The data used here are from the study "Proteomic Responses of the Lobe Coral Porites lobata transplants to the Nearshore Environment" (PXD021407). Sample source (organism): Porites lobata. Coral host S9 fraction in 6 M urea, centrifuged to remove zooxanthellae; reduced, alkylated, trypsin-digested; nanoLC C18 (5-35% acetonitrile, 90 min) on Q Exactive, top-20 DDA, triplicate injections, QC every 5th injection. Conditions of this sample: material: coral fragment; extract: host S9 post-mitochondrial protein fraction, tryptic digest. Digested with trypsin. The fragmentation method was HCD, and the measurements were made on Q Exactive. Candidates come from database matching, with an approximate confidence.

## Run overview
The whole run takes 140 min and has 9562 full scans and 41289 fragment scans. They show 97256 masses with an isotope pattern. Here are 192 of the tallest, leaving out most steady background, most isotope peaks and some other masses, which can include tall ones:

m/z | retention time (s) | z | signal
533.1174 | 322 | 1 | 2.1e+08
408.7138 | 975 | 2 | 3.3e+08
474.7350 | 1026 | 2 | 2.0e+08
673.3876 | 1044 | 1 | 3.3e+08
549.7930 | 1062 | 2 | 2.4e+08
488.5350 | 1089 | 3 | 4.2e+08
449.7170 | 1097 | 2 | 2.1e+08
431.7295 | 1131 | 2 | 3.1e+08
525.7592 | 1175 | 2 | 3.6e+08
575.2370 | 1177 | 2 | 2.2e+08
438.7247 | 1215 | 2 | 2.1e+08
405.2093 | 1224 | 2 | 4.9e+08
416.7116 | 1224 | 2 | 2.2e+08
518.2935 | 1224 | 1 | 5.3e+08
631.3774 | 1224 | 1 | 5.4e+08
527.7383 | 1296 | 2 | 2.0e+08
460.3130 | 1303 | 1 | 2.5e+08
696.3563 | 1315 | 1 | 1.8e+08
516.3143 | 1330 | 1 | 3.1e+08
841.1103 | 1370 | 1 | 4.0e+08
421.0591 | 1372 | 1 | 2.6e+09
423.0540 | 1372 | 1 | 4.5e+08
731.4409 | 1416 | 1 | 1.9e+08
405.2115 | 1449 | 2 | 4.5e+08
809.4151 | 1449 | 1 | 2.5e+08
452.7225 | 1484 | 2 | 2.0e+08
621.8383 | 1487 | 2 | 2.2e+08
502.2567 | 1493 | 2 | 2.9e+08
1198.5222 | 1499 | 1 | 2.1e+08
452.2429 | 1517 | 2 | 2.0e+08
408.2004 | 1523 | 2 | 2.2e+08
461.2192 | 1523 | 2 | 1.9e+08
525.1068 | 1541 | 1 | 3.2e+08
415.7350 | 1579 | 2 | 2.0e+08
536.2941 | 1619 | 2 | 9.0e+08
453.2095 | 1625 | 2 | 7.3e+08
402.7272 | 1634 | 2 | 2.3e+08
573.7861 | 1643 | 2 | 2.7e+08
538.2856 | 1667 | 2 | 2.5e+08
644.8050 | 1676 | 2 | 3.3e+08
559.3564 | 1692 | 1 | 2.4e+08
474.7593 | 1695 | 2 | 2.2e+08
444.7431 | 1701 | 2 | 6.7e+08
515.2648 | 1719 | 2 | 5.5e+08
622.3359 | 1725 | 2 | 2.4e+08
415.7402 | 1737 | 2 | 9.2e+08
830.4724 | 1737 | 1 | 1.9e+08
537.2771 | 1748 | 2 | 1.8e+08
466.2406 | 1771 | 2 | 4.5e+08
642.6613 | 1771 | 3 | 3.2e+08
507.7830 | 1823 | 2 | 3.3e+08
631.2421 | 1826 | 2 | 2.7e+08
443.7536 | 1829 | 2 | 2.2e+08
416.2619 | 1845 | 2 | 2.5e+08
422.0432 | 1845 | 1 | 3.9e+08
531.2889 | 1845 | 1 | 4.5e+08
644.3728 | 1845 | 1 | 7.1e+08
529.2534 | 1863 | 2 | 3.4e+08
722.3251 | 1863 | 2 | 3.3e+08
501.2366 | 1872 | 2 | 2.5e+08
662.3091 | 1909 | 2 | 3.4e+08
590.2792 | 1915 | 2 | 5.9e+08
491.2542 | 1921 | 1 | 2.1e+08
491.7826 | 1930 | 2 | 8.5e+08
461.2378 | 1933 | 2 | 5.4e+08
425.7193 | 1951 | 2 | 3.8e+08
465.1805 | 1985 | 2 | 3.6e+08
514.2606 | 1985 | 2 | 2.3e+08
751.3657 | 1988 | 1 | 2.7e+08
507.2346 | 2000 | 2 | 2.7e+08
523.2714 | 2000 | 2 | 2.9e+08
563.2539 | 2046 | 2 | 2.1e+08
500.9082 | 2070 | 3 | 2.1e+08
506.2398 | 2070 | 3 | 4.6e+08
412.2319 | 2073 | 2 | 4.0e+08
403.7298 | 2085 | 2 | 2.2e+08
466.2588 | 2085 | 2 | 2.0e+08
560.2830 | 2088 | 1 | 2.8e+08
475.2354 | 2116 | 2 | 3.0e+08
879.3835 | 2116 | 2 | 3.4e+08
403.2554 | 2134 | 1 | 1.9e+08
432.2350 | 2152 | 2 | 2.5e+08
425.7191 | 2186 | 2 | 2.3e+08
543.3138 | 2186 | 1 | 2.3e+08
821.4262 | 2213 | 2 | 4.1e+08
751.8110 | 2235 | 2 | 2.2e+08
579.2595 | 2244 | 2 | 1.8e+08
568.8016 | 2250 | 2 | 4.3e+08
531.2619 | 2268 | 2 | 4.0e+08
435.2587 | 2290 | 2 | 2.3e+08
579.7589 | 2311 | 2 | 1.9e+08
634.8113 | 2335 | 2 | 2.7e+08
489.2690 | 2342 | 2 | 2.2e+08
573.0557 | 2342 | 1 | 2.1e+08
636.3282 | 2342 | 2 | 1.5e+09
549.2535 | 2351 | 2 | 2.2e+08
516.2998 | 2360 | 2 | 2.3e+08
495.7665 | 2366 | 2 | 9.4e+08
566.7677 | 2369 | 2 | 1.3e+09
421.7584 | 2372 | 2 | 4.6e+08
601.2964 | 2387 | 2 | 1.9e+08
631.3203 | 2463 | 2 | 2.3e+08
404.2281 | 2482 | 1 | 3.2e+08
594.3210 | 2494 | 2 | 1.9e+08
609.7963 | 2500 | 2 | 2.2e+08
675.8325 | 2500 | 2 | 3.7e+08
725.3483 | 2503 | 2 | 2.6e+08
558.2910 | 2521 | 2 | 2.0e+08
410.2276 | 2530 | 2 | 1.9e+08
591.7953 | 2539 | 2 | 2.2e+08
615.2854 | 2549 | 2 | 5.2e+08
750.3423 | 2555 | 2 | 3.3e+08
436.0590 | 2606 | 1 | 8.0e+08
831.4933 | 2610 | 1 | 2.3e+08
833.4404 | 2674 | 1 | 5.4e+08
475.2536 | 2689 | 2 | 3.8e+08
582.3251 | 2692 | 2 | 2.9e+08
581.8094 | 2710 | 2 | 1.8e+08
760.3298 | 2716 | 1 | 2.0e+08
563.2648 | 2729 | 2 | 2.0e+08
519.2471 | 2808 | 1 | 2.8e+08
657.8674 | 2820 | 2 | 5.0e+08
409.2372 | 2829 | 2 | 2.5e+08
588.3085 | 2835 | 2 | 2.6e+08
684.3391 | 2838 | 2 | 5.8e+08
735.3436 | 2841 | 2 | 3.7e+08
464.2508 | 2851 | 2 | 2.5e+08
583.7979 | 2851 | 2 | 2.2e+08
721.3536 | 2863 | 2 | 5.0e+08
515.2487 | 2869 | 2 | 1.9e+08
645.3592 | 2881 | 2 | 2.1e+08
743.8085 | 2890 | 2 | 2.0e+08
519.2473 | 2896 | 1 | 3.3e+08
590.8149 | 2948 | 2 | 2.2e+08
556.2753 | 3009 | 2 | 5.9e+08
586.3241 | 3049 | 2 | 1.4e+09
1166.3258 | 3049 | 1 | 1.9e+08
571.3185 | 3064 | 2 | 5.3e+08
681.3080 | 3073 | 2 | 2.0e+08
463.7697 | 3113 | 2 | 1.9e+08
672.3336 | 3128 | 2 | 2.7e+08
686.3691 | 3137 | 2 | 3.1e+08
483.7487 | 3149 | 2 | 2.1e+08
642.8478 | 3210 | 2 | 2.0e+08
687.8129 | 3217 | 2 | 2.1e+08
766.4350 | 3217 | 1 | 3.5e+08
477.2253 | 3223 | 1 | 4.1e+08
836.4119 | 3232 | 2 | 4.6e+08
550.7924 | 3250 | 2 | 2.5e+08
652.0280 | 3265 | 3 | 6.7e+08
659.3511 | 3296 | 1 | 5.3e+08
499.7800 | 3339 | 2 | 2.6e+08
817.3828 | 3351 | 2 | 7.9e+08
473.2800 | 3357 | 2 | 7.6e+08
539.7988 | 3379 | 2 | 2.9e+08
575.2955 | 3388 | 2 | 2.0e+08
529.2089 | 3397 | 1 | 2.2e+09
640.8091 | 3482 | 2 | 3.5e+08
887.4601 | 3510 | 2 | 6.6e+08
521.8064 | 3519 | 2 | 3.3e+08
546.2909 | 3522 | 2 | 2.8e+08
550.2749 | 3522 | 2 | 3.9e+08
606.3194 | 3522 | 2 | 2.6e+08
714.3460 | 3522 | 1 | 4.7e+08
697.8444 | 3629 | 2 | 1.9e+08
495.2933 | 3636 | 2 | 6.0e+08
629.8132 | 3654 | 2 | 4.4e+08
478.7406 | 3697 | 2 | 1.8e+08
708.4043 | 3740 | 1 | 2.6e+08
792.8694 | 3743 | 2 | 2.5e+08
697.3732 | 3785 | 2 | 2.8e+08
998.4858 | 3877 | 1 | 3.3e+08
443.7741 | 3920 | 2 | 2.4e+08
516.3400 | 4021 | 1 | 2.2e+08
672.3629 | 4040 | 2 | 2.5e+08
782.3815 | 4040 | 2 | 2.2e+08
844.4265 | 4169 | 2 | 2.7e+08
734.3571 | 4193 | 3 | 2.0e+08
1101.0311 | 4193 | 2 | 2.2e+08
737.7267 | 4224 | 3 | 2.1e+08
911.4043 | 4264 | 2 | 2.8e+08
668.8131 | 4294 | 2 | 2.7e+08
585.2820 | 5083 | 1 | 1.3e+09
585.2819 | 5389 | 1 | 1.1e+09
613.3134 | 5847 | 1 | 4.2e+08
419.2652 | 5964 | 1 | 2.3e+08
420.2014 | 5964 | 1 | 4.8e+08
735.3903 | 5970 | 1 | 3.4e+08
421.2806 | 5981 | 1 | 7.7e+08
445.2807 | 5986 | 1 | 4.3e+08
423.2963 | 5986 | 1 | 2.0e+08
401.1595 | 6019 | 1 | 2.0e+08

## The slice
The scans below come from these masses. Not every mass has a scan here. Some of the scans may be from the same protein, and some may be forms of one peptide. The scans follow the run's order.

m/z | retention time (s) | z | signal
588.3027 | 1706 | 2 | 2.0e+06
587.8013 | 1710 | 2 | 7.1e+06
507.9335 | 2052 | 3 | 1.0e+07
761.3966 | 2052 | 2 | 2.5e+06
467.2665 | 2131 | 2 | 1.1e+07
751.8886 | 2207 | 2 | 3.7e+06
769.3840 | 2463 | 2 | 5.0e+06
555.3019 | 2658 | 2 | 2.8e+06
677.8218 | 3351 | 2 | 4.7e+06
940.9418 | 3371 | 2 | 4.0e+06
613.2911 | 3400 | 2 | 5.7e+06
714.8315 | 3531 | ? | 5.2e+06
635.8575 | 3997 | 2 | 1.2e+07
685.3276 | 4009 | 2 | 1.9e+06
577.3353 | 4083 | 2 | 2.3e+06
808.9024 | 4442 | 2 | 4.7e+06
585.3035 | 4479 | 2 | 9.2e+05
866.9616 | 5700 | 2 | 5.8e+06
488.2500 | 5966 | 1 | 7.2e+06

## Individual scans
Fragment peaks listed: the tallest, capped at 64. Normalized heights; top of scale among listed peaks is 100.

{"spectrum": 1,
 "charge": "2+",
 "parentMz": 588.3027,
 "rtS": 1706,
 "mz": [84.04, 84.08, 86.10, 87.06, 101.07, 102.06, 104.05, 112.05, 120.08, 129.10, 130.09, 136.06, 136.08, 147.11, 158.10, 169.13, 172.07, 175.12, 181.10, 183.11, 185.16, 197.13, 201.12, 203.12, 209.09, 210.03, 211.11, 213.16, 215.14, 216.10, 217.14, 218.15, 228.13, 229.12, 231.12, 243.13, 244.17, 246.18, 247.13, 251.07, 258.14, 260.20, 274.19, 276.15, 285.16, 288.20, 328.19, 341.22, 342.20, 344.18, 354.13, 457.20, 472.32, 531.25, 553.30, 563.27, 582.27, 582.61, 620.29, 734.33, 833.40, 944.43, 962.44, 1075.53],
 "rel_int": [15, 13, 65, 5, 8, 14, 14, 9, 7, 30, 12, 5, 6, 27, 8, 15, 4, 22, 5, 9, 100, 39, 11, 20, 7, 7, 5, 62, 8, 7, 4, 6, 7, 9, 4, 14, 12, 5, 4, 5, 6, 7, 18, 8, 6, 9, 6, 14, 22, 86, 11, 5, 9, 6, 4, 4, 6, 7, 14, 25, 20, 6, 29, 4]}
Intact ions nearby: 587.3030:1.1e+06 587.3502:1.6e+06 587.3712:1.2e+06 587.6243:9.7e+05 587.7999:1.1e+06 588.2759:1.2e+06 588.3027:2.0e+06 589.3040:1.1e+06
Best match: VLEVNGGTEEK at M+1
Match confidence: confident, 99%
Source protein: Heparanase (PLOB_00025462, A0ABN8NNX0)
Peak annotations:
147.11  y1
276.15  y2
563.27  y5
620.29  y6
734.33  y7
833.40  y8
962.44  y9
1075.53  y10
213.16  b2
342.20  b3
129.10  y1-H2O
130.09  y1-NH3
258.14  y2-H2O
944.43  y9-H2O
185.16  a2
172.07  int. NG
201.12  int. EV-CO
211.11  int. EV-H2O
215.14  int. LE-CO
216.10  int. GGT
229.12  int. EV
243.13  int. LE
84.04  imm E-H2O
84.08  imm K-NH3
86.10  imm L/I
87.06  imm N
102.06  imm E

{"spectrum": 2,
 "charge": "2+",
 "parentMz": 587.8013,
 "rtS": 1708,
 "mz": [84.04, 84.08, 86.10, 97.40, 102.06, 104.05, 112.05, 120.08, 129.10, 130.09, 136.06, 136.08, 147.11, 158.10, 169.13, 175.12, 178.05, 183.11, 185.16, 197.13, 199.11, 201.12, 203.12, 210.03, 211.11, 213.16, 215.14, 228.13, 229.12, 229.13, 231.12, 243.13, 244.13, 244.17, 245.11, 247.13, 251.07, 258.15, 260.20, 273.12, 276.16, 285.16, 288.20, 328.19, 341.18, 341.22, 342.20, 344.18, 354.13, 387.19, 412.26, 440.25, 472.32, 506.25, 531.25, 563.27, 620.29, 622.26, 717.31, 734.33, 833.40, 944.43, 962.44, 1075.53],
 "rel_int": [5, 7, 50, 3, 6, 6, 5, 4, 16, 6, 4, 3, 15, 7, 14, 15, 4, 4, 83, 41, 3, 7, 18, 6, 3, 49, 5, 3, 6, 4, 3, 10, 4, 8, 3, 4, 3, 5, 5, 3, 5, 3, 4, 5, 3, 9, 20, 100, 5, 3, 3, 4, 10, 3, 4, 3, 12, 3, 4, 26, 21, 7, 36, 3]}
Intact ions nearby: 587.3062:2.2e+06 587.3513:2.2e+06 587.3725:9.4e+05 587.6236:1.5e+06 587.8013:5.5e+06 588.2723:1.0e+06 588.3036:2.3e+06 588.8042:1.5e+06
Best match: VLEVNGGTEEK
Match confidence: confident, 99%
Source protein: Heparanase (PLOB_00025462, A0ABN8NNX0)
Peak annotations:
147.11  y1
276.16  y2
506.25  y4
563.27  y5
620.29  y6
734.33  y7
833.40  y8
962.44  y9
1075.53  y10
213.16  b2
342.20  b3
129.10  y1-H2O
130.09  y1-NH3
258.15  y2-H2O
387.19  y3-H2O
717.31  y7-NH3
944.43  y9-H2O
185.16  a2
201.12  int. EV-CO
211.11  int. EV-H2O
215.14  int. LE-CO
229.12  int. EV
243.13  int. LE
84.04  imm E-H2O
84.08  imm K-NH3
86.10  imm L/I
102.06  imm E

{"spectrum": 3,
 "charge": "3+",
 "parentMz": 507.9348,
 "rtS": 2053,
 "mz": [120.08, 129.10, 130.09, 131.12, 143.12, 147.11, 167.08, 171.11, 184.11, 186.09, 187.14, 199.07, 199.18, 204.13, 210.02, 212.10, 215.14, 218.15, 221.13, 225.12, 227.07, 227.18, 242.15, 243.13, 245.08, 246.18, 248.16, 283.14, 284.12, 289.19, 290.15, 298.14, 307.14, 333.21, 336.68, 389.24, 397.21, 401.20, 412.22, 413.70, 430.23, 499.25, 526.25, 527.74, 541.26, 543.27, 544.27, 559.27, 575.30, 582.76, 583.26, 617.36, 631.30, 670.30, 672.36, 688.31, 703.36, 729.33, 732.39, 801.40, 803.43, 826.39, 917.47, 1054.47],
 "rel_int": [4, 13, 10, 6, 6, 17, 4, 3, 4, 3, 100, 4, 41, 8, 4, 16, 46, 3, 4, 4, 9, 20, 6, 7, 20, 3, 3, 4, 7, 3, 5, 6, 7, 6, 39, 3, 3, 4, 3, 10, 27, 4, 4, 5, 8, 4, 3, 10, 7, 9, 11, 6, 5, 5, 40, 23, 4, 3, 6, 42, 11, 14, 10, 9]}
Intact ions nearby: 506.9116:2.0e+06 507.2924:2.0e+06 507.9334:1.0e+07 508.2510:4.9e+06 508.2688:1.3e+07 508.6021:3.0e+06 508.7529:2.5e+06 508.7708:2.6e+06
Best match: IIIQGGNPGEHVC(+57.02)K
Match confidence: confident, 99%
Source protein: UspA domain-containing protein (PLOB_00028241, A0ABN8NSM3)
Peak annotations:
147.11  y1
307.14  y2
543.27  y4
729.33  y6
826.39  y7
413.70  y7++
1054.47  y10
527.74  y10++
227.18  b2
129.10  y1-H2O
130.09  y1-NH3
526.25  y4-NH3
582.76  y11-H2O++
583.26  y11-NH3++
199.18  a2
284.12  int. PGE
Probably mixed in: TLIEEPEGK (2+), giving y2 204.13, b2 215.14, y4 430.23, y5 559.27, y6 688.31, y7 801.40

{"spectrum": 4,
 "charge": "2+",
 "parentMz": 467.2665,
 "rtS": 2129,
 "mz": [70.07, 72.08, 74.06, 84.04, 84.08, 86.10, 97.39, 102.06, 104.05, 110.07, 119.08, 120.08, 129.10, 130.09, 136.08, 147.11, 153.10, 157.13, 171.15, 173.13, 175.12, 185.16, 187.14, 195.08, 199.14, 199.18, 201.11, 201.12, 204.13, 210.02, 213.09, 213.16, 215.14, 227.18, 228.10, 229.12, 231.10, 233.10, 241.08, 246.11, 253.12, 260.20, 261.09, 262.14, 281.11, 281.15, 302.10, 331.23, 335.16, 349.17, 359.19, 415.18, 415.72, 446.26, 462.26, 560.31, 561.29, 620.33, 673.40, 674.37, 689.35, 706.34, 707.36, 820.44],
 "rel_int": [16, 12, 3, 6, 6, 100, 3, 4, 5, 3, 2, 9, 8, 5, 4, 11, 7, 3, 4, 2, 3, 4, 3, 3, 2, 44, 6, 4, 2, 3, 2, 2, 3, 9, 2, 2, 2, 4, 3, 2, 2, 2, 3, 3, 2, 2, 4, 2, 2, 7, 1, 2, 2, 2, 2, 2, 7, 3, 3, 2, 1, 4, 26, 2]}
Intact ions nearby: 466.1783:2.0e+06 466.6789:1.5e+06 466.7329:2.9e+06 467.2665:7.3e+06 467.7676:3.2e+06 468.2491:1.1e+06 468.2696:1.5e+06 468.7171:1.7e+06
Best match: LLSSAISDK
Match confidence: confident, 99%
Source protein: Phytanoyl-CoA dioxygenase (PLOB_00041583, A0ABN8PDQ4)
Peak annotations:
147.11  y1
262.14  y2
349.17  y3
462.26  y4
620.33  y6
707.36  y7
820.44  y8
227.18  b2
129.10  y1-H2O
130.09  y1-NH3
689.35  y7-H2O
199.18  a2
173.13  int. LS-CO
201.12  int. LS
228.10  int. SSA-H2O
246.11  int. SSA
359.19  int. LSSA
84.08  imm K-NH3
86.10  imm L/I

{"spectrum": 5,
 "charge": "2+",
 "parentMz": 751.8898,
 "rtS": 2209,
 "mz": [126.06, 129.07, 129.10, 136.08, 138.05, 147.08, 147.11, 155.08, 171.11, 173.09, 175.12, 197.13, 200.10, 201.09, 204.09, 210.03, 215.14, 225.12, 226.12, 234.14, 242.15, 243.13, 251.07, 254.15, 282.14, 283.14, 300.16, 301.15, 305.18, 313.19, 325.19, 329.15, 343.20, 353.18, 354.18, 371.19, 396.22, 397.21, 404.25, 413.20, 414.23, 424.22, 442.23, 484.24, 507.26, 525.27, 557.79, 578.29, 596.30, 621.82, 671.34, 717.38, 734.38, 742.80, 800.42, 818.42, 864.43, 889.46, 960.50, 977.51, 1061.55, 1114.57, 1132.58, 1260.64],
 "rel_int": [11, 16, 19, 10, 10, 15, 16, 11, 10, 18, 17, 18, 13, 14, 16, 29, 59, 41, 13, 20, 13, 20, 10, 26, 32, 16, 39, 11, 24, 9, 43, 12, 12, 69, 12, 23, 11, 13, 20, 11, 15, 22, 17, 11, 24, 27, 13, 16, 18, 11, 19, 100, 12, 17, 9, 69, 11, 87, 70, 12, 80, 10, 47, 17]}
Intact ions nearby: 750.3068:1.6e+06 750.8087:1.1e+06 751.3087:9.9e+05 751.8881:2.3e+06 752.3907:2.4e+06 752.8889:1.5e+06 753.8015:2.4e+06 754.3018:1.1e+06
Best match: ELGAATAATPSEVASK
Match confidence: confident, 99%
Source protein: 3-hydroxyisobutyrate dehydrogenase (PLOB_00015822, A0ABN8RBL8)
Peak annotations:
147.11  y1
234.14  y2
305.18  y3
404.25  y4
717.38  y7
818.42  y8
889.46  y9
960.50  y10
1061.55  y11
1132.58  y12
1260.64  y14
243.13  b2
300.16  b3
371.19  b4
442.23  b5
129.10  y1-H2O
800.42  y8-H2O
1114.57  y12-H2O
557.79  y12-H2O++
621.82  y14-H2O++
225.12  b2-H2O
282.14  b3-H2O
353.18  b4-H2O
424.22  b5-H2O
525.27  b6-H2O
596.30  b7-H2O
215.14  a2
343.20  a4
414.23  a5
129.07  int. GA
155.08  int. AT-H2O
171.11  int. LG
173.09  int. AT
200.10  int. GAA
242.15  int. LGA
301.15  int. GAAT
313.19  int. LGAA
413.20  int. PSEV
484.24  int. PSEVA

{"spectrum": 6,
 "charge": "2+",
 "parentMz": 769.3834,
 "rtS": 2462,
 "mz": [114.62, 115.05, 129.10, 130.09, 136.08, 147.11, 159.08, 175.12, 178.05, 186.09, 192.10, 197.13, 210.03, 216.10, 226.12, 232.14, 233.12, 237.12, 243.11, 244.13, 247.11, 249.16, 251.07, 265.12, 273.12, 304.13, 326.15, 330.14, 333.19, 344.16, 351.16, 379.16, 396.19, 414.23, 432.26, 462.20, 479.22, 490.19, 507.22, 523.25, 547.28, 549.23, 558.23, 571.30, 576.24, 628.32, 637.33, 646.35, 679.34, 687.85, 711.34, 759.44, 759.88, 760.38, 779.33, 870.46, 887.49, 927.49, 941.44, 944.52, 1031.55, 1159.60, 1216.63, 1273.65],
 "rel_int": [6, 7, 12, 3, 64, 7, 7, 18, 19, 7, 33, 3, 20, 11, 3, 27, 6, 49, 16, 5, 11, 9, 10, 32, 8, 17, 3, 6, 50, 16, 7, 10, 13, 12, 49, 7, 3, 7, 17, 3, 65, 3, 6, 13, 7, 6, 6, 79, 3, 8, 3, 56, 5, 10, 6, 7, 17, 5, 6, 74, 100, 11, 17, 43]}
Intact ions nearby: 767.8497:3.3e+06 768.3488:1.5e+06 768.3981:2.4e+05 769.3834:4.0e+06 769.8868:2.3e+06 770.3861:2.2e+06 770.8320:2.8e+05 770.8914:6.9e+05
Best match: YTGGQSGQIVDVTGR
Match confidence: confident, 99%
Source protein: CUB domain-containing protein (PLOB_00021019, A0ABN8RIV9)
Peak annotations:
175.12  y1
232.14  y2
333.19  y3
432.26  y4
547.28  y5
646.35  y6
759.44  y7
887.49  y8
944.52  y9
1031.55  y10
1159.60  y11
1216.63  y12
1273.65  y13
637.33  y13++
687.85  y14++
265.12  b2
379.16  b4
507.22  b5
779.33  b8
870.46  y8-NH3
927.49  y9-NH3
571.30  y11-H2O++
628.32  y13-H2O++
679.34  y14-NH3++
247.11  b2-H2O
304.13  b3-H2O
490.19  b5-NH3
576.24  b6-H2O
237.12  a2
351.16  a4
479.22  a5
760.38  precursor-H2O++
115.05  int. GG
159.08  int. TG
186.09  int. GQ
216.10  int. QS
243.11  int. GGQ
273.12  int. GQS
330.14  int. GGQS
344.16  int. TGGQ
136.08  imm Y

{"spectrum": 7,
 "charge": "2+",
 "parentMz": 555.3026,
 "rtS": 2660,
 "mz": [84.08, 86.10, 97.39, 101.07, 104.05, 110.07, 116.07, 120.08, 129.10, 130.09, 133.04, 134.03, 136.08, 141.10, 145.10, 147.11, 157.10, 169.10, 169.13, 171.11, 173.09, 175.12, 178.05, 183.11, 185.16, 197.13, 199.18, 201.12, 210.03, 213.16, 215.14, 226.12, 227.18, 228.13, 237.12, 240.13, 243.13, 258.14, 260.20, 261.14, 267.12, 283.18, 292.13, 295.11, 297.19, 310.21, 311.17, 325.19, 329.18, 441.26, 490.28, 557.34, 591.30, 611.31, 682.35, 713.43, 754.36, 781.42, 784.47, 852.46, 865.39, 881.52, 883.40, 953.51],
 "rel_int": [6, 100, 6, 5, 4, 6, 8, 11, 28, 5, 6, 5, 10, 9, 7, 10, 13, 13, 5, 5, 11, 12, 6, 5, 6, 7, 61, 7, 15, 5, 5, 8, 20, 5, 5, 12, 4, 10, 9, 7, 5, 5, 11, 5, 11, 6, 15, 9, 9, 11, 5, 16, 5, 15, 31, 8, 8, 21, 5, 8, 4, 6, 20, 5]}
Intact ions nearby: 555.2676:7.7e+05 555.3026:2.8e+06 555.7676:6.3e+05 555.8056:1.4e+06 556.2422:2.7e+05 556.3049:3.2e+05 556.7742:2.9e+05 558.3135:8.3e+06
Best match: GVTAVATTFSR
Match confidence: confident, 99%
Source protein: Cilia- and flagella-associated protein 52 (PLOB_00035883, A0ABN8P3G6)
Peak annotations:
175.12  y1
611.31  y5
682.35  y6
781.42  y7
852.46  y8
953.51  y9
157.10  b2
258.14  b3
329.18  b4
240.13  b3-H2O
311.17  b4-H2O
129.10  a2
120.08  imm F

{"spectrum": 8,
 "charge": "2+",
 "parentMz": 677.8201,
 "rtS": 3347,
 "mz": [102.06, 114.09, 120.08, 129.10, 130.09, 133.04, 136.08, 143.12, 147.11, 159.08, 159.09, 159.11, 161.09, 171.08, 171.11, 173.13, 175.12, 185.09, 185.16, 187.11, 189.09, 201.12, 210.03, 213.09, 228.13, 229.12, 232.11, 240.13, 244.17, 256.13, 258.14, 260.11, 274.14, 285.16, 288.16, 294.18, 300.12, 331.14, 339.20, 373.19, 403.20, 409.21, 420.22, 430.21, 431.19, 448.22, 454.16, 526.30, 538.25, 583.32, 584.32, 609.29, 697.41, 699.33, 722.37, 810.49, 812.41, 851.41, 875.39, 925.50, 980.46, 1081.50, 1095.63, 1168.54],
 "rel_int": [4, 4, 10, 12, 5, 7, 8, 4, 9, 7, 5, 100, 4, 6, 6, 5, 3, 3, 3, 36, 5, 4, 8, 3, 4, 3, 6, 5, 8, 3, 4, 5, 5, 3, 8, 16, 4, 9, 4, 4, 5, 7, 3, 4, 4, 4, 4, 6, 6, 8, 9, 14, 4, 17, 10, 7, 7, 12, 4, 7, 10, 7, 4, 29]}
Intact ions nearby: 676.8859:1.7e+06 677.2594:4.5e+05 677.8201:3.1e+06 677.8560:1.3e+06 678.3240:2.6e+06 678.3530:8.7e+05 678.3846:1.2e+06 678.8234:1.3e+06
Best match: SVSTEELAEDFK
Match confidence: confident, 99%
Source protein: Heparanase (PLOB_00025462, A0ABN8NNX0)
Peak annotations:
147.11  y1
294.18  y2
409.21  y3
538.25  y4
609.29  y5
722.37  y6
851.41  y7
980.46  y8
1081.50  y9
1168.54  y10
187.11  b2
274.14  b3
129.10  y1-H2O
130.09  y1-NH3
256.13  b3-H2O
159.11  a2
161.09  int. ST-CO
171.08  int. ST-H2O
189.09  int. ST
288.16  int. VST
102.06  imm E
120.08  imm F

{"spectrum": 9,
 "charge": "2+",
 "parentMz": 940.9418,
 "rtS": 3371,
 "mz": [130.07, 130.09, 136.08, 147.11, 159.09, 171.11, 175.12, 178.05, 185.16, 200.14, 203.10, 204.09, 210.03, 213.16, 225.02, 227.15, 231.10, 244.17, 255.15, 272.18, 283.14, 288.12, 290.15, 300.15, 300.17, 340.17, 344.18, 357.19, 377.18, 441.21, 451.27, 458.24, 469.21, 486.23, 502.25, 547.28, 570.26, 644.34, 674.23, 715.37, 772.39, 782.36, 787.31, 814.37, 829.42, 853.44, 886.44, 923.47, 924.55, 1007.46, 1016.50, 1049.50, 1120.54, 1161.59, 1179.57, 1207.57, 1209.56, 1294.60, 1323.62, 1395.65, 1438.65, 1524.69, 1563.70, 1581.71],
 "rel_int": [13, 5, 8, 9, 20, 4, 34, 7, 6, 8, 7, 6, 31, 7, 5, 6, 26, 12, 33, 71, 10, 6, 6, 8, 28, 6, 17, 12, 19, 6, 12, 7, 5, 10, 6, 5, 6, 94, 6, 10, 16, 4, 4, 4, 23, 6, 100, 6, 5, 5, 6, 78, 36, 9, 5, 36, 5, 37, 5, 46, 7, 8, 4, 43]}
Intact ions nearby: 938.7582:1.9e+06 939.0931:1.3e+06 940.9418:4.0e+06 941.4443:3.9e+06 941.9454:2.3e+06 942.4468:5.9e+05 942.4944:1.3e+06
Best match: WLGETSSAYGGGAPGLSDR
Match confidence: confident, 99%
Source protein: Heparanase (PLOB_00025462, A0ABN8NNX0)
Peak annotations:
175.12  y1
290.15  y2
377.18  y3
547.28  y5
644.34  y6
715.37  y7
772.39  y8
829.42  y9
886.44  y10
1049.50  y11
1120.54  y12
1207.57  y13
1294.60  y14
1395.65  y15
1524.69  y16
1581.71  y17
300.17  b2
357.19  b3
486.23  b4
1563.70  y17-H2O
782.36  y17-H2O++
814.37  b8-H2O
272.18  a2
458.24  a4
171.11  int. LG
288.12  int. GET
300.15  int. LGE
136.08  imm Y
159.09  imm W
Probably mixed in: TELVDGSYYSQTYNIK (2+), giving y1 147.11, b2 231.10, b3 344.18, y7 853.44, y8 1016.50, y9 1179.57, y11 1323.62, y12 1438.65

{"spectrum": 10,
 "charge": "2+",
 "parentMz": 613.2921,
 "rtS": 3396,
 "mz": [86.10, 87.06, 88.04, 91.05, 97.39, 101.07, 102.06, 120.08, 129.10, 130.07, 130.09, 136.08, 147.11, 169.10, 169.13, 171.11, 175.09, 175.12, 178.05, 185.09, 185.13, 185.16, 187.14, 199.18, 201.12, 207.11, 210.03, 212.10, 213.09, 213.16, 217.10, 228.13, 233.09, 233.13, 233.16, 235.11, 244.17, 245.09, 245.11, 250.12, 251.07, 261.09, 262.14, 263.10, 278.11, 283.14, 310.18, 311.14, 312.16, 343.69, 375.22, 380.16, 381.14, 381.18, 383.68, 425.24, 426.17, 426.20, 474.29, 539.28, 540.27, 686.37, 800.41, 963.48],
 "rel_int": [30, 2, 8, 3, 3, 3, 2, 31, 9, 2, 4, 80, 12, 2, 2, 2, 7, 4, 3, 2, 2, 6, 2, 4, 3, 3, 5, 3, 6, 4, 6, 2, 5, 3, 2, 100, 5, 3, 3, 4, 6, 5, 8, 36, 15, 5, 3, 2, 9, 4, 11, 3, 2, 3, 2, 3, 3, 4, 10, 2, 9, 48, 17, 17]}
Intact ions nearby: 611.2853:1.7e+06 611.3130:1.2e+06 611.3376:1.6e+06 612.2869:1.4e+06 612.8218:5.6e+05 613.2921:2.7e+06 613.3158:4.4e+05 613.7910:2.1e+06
Best match: DFYNPDVLDK
Match confidence: confident, 99%
Source protein: Heparanase (PLOB_00025462, A0ABN8NNX0)
Peak annotations:
147.11  y1
262.14  y2
375.22  y3
474.29  y4
686.37  y6
343.69  y6++
800.41  y7
963.48  y8
263.10  b2
426.17  b3
129.10  y1-H2O
130.09  y1-NH3
245.11  y2-NH3
245.09  b2-H2O
88.04  a1
235.11  a2
185.09  int. PD-CO
185.16  int. VL-CO
212.10  int. NP
213.09  int. PD
213.16  int. VL
250.12  int. YN-CO
278.11  int. YN
283.14  int. FY-CO
311.14  int. FY
312.16  int. PDV
425.24  int. PDVL
426.20  int. NPDV
540.27  int. PDVLD
86.10  imm L/I
87.06  imm N
120.08  imm F
136.08  imm Y

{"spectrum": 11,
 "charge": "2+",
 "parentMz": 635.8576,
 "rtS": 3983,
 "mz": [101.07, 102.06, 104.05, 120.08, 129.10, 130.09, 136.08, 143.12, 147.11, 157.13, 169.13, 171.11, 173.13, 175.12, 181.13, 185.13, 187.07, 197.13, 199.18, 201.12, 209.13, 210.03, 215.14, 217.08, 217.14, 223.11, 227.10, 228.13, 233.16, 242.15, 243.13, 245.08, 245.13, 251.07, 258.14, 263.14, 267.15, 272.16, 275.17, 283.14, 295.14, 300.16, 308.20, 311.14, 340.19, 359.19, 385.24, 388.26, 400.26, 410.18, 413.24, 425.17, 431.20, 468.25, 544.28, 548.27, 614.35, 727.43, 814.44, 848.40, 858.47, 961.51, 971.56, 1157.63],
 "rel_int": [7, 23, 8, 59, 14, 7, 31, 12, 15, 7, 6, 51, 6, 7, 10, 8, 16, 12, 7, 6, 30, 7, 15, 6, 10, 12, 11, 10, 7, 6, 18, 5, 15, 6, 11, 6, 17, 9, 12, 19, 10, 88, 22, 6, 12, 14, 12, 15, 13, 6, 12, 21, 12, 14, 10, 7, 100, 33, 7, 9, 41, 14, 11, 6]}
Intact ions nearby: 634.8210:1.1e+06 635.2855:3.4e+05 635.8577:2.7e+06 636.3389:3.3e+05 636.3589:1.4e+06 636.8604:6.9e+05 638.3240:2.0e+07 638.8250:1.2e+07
Best match: LGEIMIPELQK
Match confidence: confident, 99%
Source protein: Ornithine aminotransferase (PLOB_00032001, A0ABN8NYW0)
Peak annotations:
147.11  y1
275.17  y2
388.26  y3
614.35  y5
727.43  y6
858.47  y7
971.56  y8
1157.63  y10
171.11  b2
300.16  b3
413.24  b4
544.28  b5
129.10  y1-H2O
130.09  y1-NH3
258.14  y2-NH3
143.12  a2
272.16  a3
385.24  a4
187.07  int. GE
215.14  int. EI-CO
217.14  int. IM-CO
227.10  int. PE
242.15  int. LQ
243.13  int. EI
245.13  int. IM
340.19  int. IPE
431.20  int. GEIM
468.25  int. PELQ
101.07  imm Q
102.06  imm E
104.05  imm M

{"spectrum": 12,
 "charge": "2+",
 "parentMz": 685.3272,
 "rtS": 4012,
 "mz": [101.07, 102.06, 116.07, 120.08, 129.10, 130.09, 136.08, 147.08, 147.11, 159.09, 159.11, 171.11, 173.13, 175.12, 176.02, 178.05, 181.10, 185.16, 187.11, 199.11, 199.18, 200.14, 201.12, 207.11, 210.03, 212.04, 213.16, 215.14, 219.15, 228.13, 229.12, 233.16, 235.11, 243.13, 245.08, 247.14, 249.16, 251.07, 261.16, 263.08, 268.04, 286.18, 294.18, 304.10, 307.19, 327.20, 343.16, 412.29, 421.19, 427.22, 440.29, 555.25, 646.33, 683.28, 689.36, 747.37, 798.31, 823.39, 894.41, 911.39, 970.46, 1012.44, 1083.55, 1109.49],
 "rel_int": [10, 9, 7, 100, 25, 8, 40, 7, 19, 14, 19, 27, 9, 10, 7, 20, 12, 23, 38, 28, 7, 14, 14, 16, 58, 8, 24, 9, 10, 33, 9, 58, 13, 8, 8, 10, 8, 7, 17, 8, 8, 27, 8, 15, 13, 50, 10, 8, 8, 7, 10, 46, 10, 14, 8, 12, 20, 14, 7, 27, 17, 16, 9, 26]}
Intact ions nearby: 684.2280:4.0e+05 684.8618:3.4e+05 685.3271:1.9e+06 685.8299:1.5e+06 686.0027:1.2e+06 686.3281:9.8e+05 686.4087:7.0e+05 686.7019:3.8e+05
Best match: FLPTLDFDC(+57.02)NK
Match confidence: confident, 99%
Source protein: Phytanoyl-CoA dioxygenase (PLOB_00041583, A0ABN8PDQ4)
Peak annotations:
147.11  y1
421.19  y3
683.28  y5
798.31  y6
911.39  y7
1012.44  y8
555.25  y9++
261.16  b2
1109.49  b9
129.10  y1-H2O
130.09  y1-NH3
233.16  a2
427.22  int. PTLD
120.08  imm F

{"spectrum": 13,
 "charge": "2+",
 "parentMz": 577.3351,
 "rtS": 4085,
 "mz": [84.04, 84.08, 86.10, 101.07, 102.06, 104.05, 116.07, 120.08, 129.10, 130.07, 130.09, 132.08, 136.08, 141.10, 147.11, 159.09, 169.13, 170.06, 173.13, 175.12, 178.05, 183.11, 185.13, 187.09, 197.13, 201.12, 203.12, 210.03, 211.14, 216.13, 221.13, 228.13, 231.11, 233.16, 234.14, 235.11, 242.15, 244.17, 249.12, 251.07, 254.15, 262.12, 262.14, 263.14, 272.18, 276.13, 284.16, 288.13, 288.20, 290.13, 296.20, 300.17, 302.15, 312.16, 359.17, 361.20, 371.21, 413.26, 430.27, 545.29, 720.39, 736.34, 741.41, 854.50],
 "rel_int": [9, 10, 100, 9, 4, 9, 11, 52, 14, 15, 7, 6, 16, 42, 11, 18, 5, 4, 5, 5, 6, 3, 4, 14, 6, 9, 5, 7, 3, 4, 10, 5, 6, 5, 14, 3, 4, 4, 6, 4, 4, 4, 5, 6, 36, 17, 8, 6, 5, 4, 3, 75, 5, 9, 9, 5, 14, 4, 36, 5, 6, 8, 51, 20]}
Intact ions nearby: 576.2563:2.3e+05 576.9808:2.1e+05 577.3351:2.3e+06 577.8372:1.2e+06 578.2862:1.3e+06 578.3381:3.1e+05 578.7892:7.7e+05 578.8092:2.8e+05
Best match: IWLPVDPVSK
Match confidence: confident, 99%
Source protein: Phytanoyl-CoA dioxygenase (PLOB_00041583, A0ABN8PDQ4)
Peak annotations:
147.11  y1
234.14  y2
430.27  y4
545.29  y5
741.41  y7
371.21  y7++
854.50  y8
300.17  b2
413.26  b3
129.10  y1-H2O
130.09  y1-NH3
216.13  y2-H2O
272.18  a2
169.13  int. PV-CO
197.13  int. PV
211.14  int. LP
284.16  int. PVS
312.16  int. PVD
84.08  imm K-NH3
86.10  imm L/I
159.09  imm W

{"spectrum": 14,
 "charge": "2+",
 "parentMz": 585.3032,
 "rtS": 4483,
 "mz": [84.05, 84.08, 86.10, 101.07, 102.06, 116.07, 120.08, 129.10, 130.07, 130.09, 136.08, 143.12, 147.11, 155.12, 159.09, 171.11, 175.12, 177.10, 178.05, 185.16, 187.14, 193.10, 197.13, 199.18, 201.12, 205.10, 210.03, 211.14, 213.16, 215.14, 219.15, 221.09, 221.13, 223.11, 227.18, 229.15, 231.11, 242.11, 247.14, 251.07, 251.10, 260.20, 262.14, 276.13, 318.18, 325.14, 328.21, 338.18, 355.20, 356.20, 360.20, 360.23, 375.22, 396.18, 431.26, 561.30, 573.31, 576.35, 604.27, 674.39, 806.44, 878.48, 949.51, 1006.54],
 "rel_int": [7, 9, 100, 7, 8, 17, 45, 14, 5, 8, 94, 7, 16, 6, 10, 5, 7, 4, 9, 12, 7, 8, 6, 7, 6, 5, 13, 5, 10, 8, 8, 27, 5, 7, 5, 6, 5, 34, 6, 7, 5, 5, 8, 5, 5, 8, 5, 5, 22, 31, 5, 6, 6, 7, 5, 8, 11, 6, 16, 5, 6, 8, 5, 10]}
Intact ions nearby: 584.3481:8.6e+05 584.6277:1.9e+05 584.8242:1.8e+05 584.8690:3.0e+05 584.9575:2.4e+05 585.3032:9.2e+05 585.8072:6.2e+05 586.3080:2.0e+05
Best match: YGAGFLWLDK
Match confidence: confident, 99%
Source protein: Heparanase (PLOB_00025462, A0ABN8NNX0)
Peak annotations:
147.11  y1
262.14  y2
375.22  y3
561.30  y4
674.39  y5
878.48  y7
949.51  y8
1006.54  y9
221.09  b2
129.10  y1-H2O
130.09  y1-NH3
193.10  a2
177.10  int. GF-CO
205.10  int. GF
276.13  int. AGF
318.18  int. GFL
84.08  imm K-NH3
86.10  imm L/I
120.08  imm F
136.08  imm Y
159.09  imm W

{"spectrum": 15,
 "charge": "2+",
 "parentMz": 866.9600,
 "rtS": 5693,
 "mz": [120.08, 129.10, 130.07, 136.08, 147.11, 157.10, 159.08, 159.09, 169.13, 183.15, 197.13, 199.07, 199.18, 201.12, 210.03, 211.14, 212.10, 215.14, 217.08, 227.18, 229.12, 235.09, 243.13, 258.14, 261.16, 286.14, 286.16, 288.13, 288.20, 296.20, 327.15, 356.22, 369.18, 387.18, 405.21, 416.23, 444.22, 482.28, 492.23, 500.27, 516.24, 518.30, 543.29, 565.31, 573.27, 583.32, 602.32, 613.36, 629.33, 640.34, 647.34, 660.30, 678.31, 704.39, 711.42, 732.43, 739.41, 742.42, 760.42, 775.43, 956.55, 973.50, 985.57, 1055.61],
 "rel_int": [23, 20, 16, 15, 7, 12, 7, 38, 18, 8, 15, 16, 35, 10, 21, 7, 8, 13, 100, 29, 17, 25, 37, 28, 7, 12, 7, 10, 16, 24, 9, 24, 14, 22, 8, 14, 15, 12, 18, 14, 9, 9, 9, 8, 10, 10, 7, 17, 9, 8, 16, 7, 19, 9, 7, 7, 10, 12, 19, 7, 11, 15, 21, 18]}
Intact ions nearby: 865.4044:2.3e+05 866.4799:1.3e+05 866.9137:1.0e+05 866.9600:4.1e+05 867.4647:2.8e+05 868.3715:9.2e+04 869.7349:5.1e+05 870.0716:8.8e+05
Best match: LLESGLFPVVWTGVES
Match confidence: confident, 99%
Source protein: Phytanoyl-CoA dioxygenase (PLOB_00041583, A0ABN8PDQ4)
Peak annotations:
235.09  y2
492.23  y5
678.31  y6
973.50  y9
227.18  b2
356.22  b3
500.27  b5
613.36  b6
760.42  b7
956.55  b9
1055.61  b10
217.08  y2-H2O
660.30  y6-H2O
742.42  b7-H2O
199.18  a2
732.43  a7
129.10  int. GV-CO
157.10  int. GV
159.08  int. TG
169.13  int. PV-CO
197.13  int. PV
201.12  int. VE-CO
215.14  int. LE-CO
229.12  int. VE
243.13  int. LE
258.14  int. SGL
261.16  int. LF
286.14  int. GVE
286.16  int. VW
288.13  int. WT
296.20  int. PVV
387.18  int. LESG
405.21  int. SGLF
444.22  int. VWTG
583.32  int. PVVWT
640.34  int. PVVWTG
120.08  imm F
159.09  imm W

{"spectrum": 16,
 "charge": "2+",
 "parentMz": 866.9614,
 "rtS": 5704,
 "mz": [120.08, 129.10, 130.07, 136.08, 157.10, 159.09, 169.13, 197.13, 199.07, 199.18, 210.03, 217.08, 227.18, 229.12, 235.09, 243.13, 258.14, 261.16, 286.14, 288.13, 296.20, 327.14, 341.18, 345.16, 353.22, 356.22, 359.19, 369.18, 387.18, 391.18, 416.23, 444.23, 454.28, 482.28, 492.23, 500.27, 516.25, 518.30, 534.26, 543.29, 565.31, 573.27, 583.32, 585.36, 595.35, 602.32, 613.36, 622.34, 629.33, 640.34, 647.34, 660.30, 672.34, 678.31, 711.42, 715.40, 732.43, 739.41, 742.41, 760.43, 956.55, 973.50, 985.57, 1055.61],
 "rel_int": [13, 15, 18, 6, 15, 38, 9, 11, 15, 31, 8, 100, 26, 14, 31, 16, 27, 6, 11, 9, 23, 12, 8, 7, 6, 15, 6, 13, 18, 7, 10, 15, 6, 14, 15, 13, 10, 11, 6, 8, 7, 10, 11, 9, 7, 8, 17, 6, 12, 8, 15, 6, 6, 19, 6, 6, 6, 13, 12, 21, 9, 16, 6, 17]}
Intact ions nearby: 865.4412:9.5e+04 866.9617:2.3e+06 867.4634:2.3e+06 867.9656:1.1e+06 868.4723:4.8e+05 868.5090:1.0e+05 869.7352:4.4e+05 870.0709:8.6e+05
Same precursor as scan 15 and at about the same time. Shared peaks include that scan's b6, b7, b9, b10, y2, y5, y6 and y9.
Best match: LLESGLFPVVWTGVES
Match confidence: confident, 99%
Source protein: Phytanoyl-CoA dioxygenase (PLOB_00041583, A0ABN8PDQ4)
Peak annotations:
235.09  y2
391.18  y4
492.23  y5
678.31  y6
973.50  y9
227.18  b2
356.22  b3
500.27  b5
613.36  b6
760.43  b7
956.55  b9
1055.61  b10
217.08  y2-H2O
660.30  y6-H2O
595.35  b6-H2O
742.41  b7-H2O
199.18  a2
585.36  a6
732.43  a7
129.10  int. GV-CO
157.10  int. GV
169.13  int. PV-CO
197.13  int. PV
229.12  int. VE
243.13  int. LE
258.14  int. SGL
261.16  int. LF
286.14  int. GVE
288.13  int. WT
296.20  int. PVV
327.14  int. WTG-H2O
345.16  int. WTG
444.23  int. VWTG
482.28  int. PVVW
583.32  int. PVVWT
640.34  int. PVVWTG
120.08  imm F
159.09  imm W

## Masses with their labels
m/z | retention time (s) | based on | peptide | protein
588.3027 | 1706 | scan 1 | VLEVNGGTEEK at M+1 | Heparanase (A0ABN8NNX0)
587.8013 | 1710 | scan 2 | VLEVNGGTEEK | Heparanase (A0ABN8NNX0)
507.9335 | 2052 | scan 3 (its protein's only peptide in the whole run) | IIIQGGNPGEHVC(+57.02)K | UspA domain-containing protein (A0ABN8NSM3) (rests on one peptide)
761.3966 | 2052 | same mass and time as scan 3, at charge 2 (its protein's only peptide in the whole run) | IIIQGGNPGEHVC(+57.02)K | UspA domain-containing protein (A0ABN8NSM3) (rests on one peptide)
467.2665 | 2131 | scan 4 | LLSSAISDK | Phytanoyl-CoA dioxygenase (A0ABN8PDQ4)
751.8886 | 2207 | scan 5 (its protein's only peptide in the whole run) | ELGAATAATPSEVASK | 3-hydroxyisobutyrate dehydrogenase (A0ABN8RBL8) (rests on one peptide)
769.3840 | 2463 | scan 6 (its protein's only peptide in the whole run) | YTGGQSGQIVDVTGR | CUB domain-containing protein (A0ABN8RIV9) (rests on one peptide)
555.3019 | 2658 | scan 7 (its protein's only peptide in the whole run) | GVTAVATTFSR | Cilia- and flagella-associated protein 52 (A0ABN8P3G6) (rests on one peptide)
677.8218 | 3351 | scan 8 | SVSTEELAEDFK | Heparanase (A0ABN8NNX0)
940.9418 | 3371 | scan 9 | WLGETSSAYGGGAPGLSDR | Heparanase (A0ABN8NNX0)
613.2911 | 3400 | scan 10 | DFYNPDVLDK | Heparanase (A0ABN8NNX0)
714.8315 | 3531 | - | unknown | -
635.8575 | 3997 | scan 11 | LGEIMIPELQK | Ornithine aminotransferase (A0ABN8NYW0)
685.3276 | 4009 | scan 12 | FLPTLDFDC(+57.02)NK | Phytanoyl-CoA dioxygenase (A0ABN8PDQ4)
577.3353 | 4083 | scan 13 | IWLPVDPVSK | Phytanoyl-CoA dioxygenase (A0ABN8PDQ4)
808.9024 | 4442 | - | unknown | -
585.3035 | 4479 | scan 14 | YGAGFLWLDK | Heparanase (A0ABN8NNX0)
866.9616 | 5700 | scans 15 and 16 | LLESGLFPVVWTGVES | Phytanoyl-CoA dioxygenase (A0ABN8PDQ4)
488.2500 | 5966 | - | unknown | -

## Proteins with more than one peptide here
- Scans 1, 2, 8, 9, 10 and 14: 5 peptides of Heparanase (PLOB_00025462, A0ABN8NNX0). These scans cover residues 197-208, 272-281, 303-331 and 380-390 of its 502 residues.
- Scans 4, 12, 13, 15 and 16: 4 peptides of Phytanoyl-CoA dioxygenase (PLOB_00041583, A0ABN8PDQ4). These scans cover residues 5-13, 134-143, 186-196 and 267-282 of its 282 residues.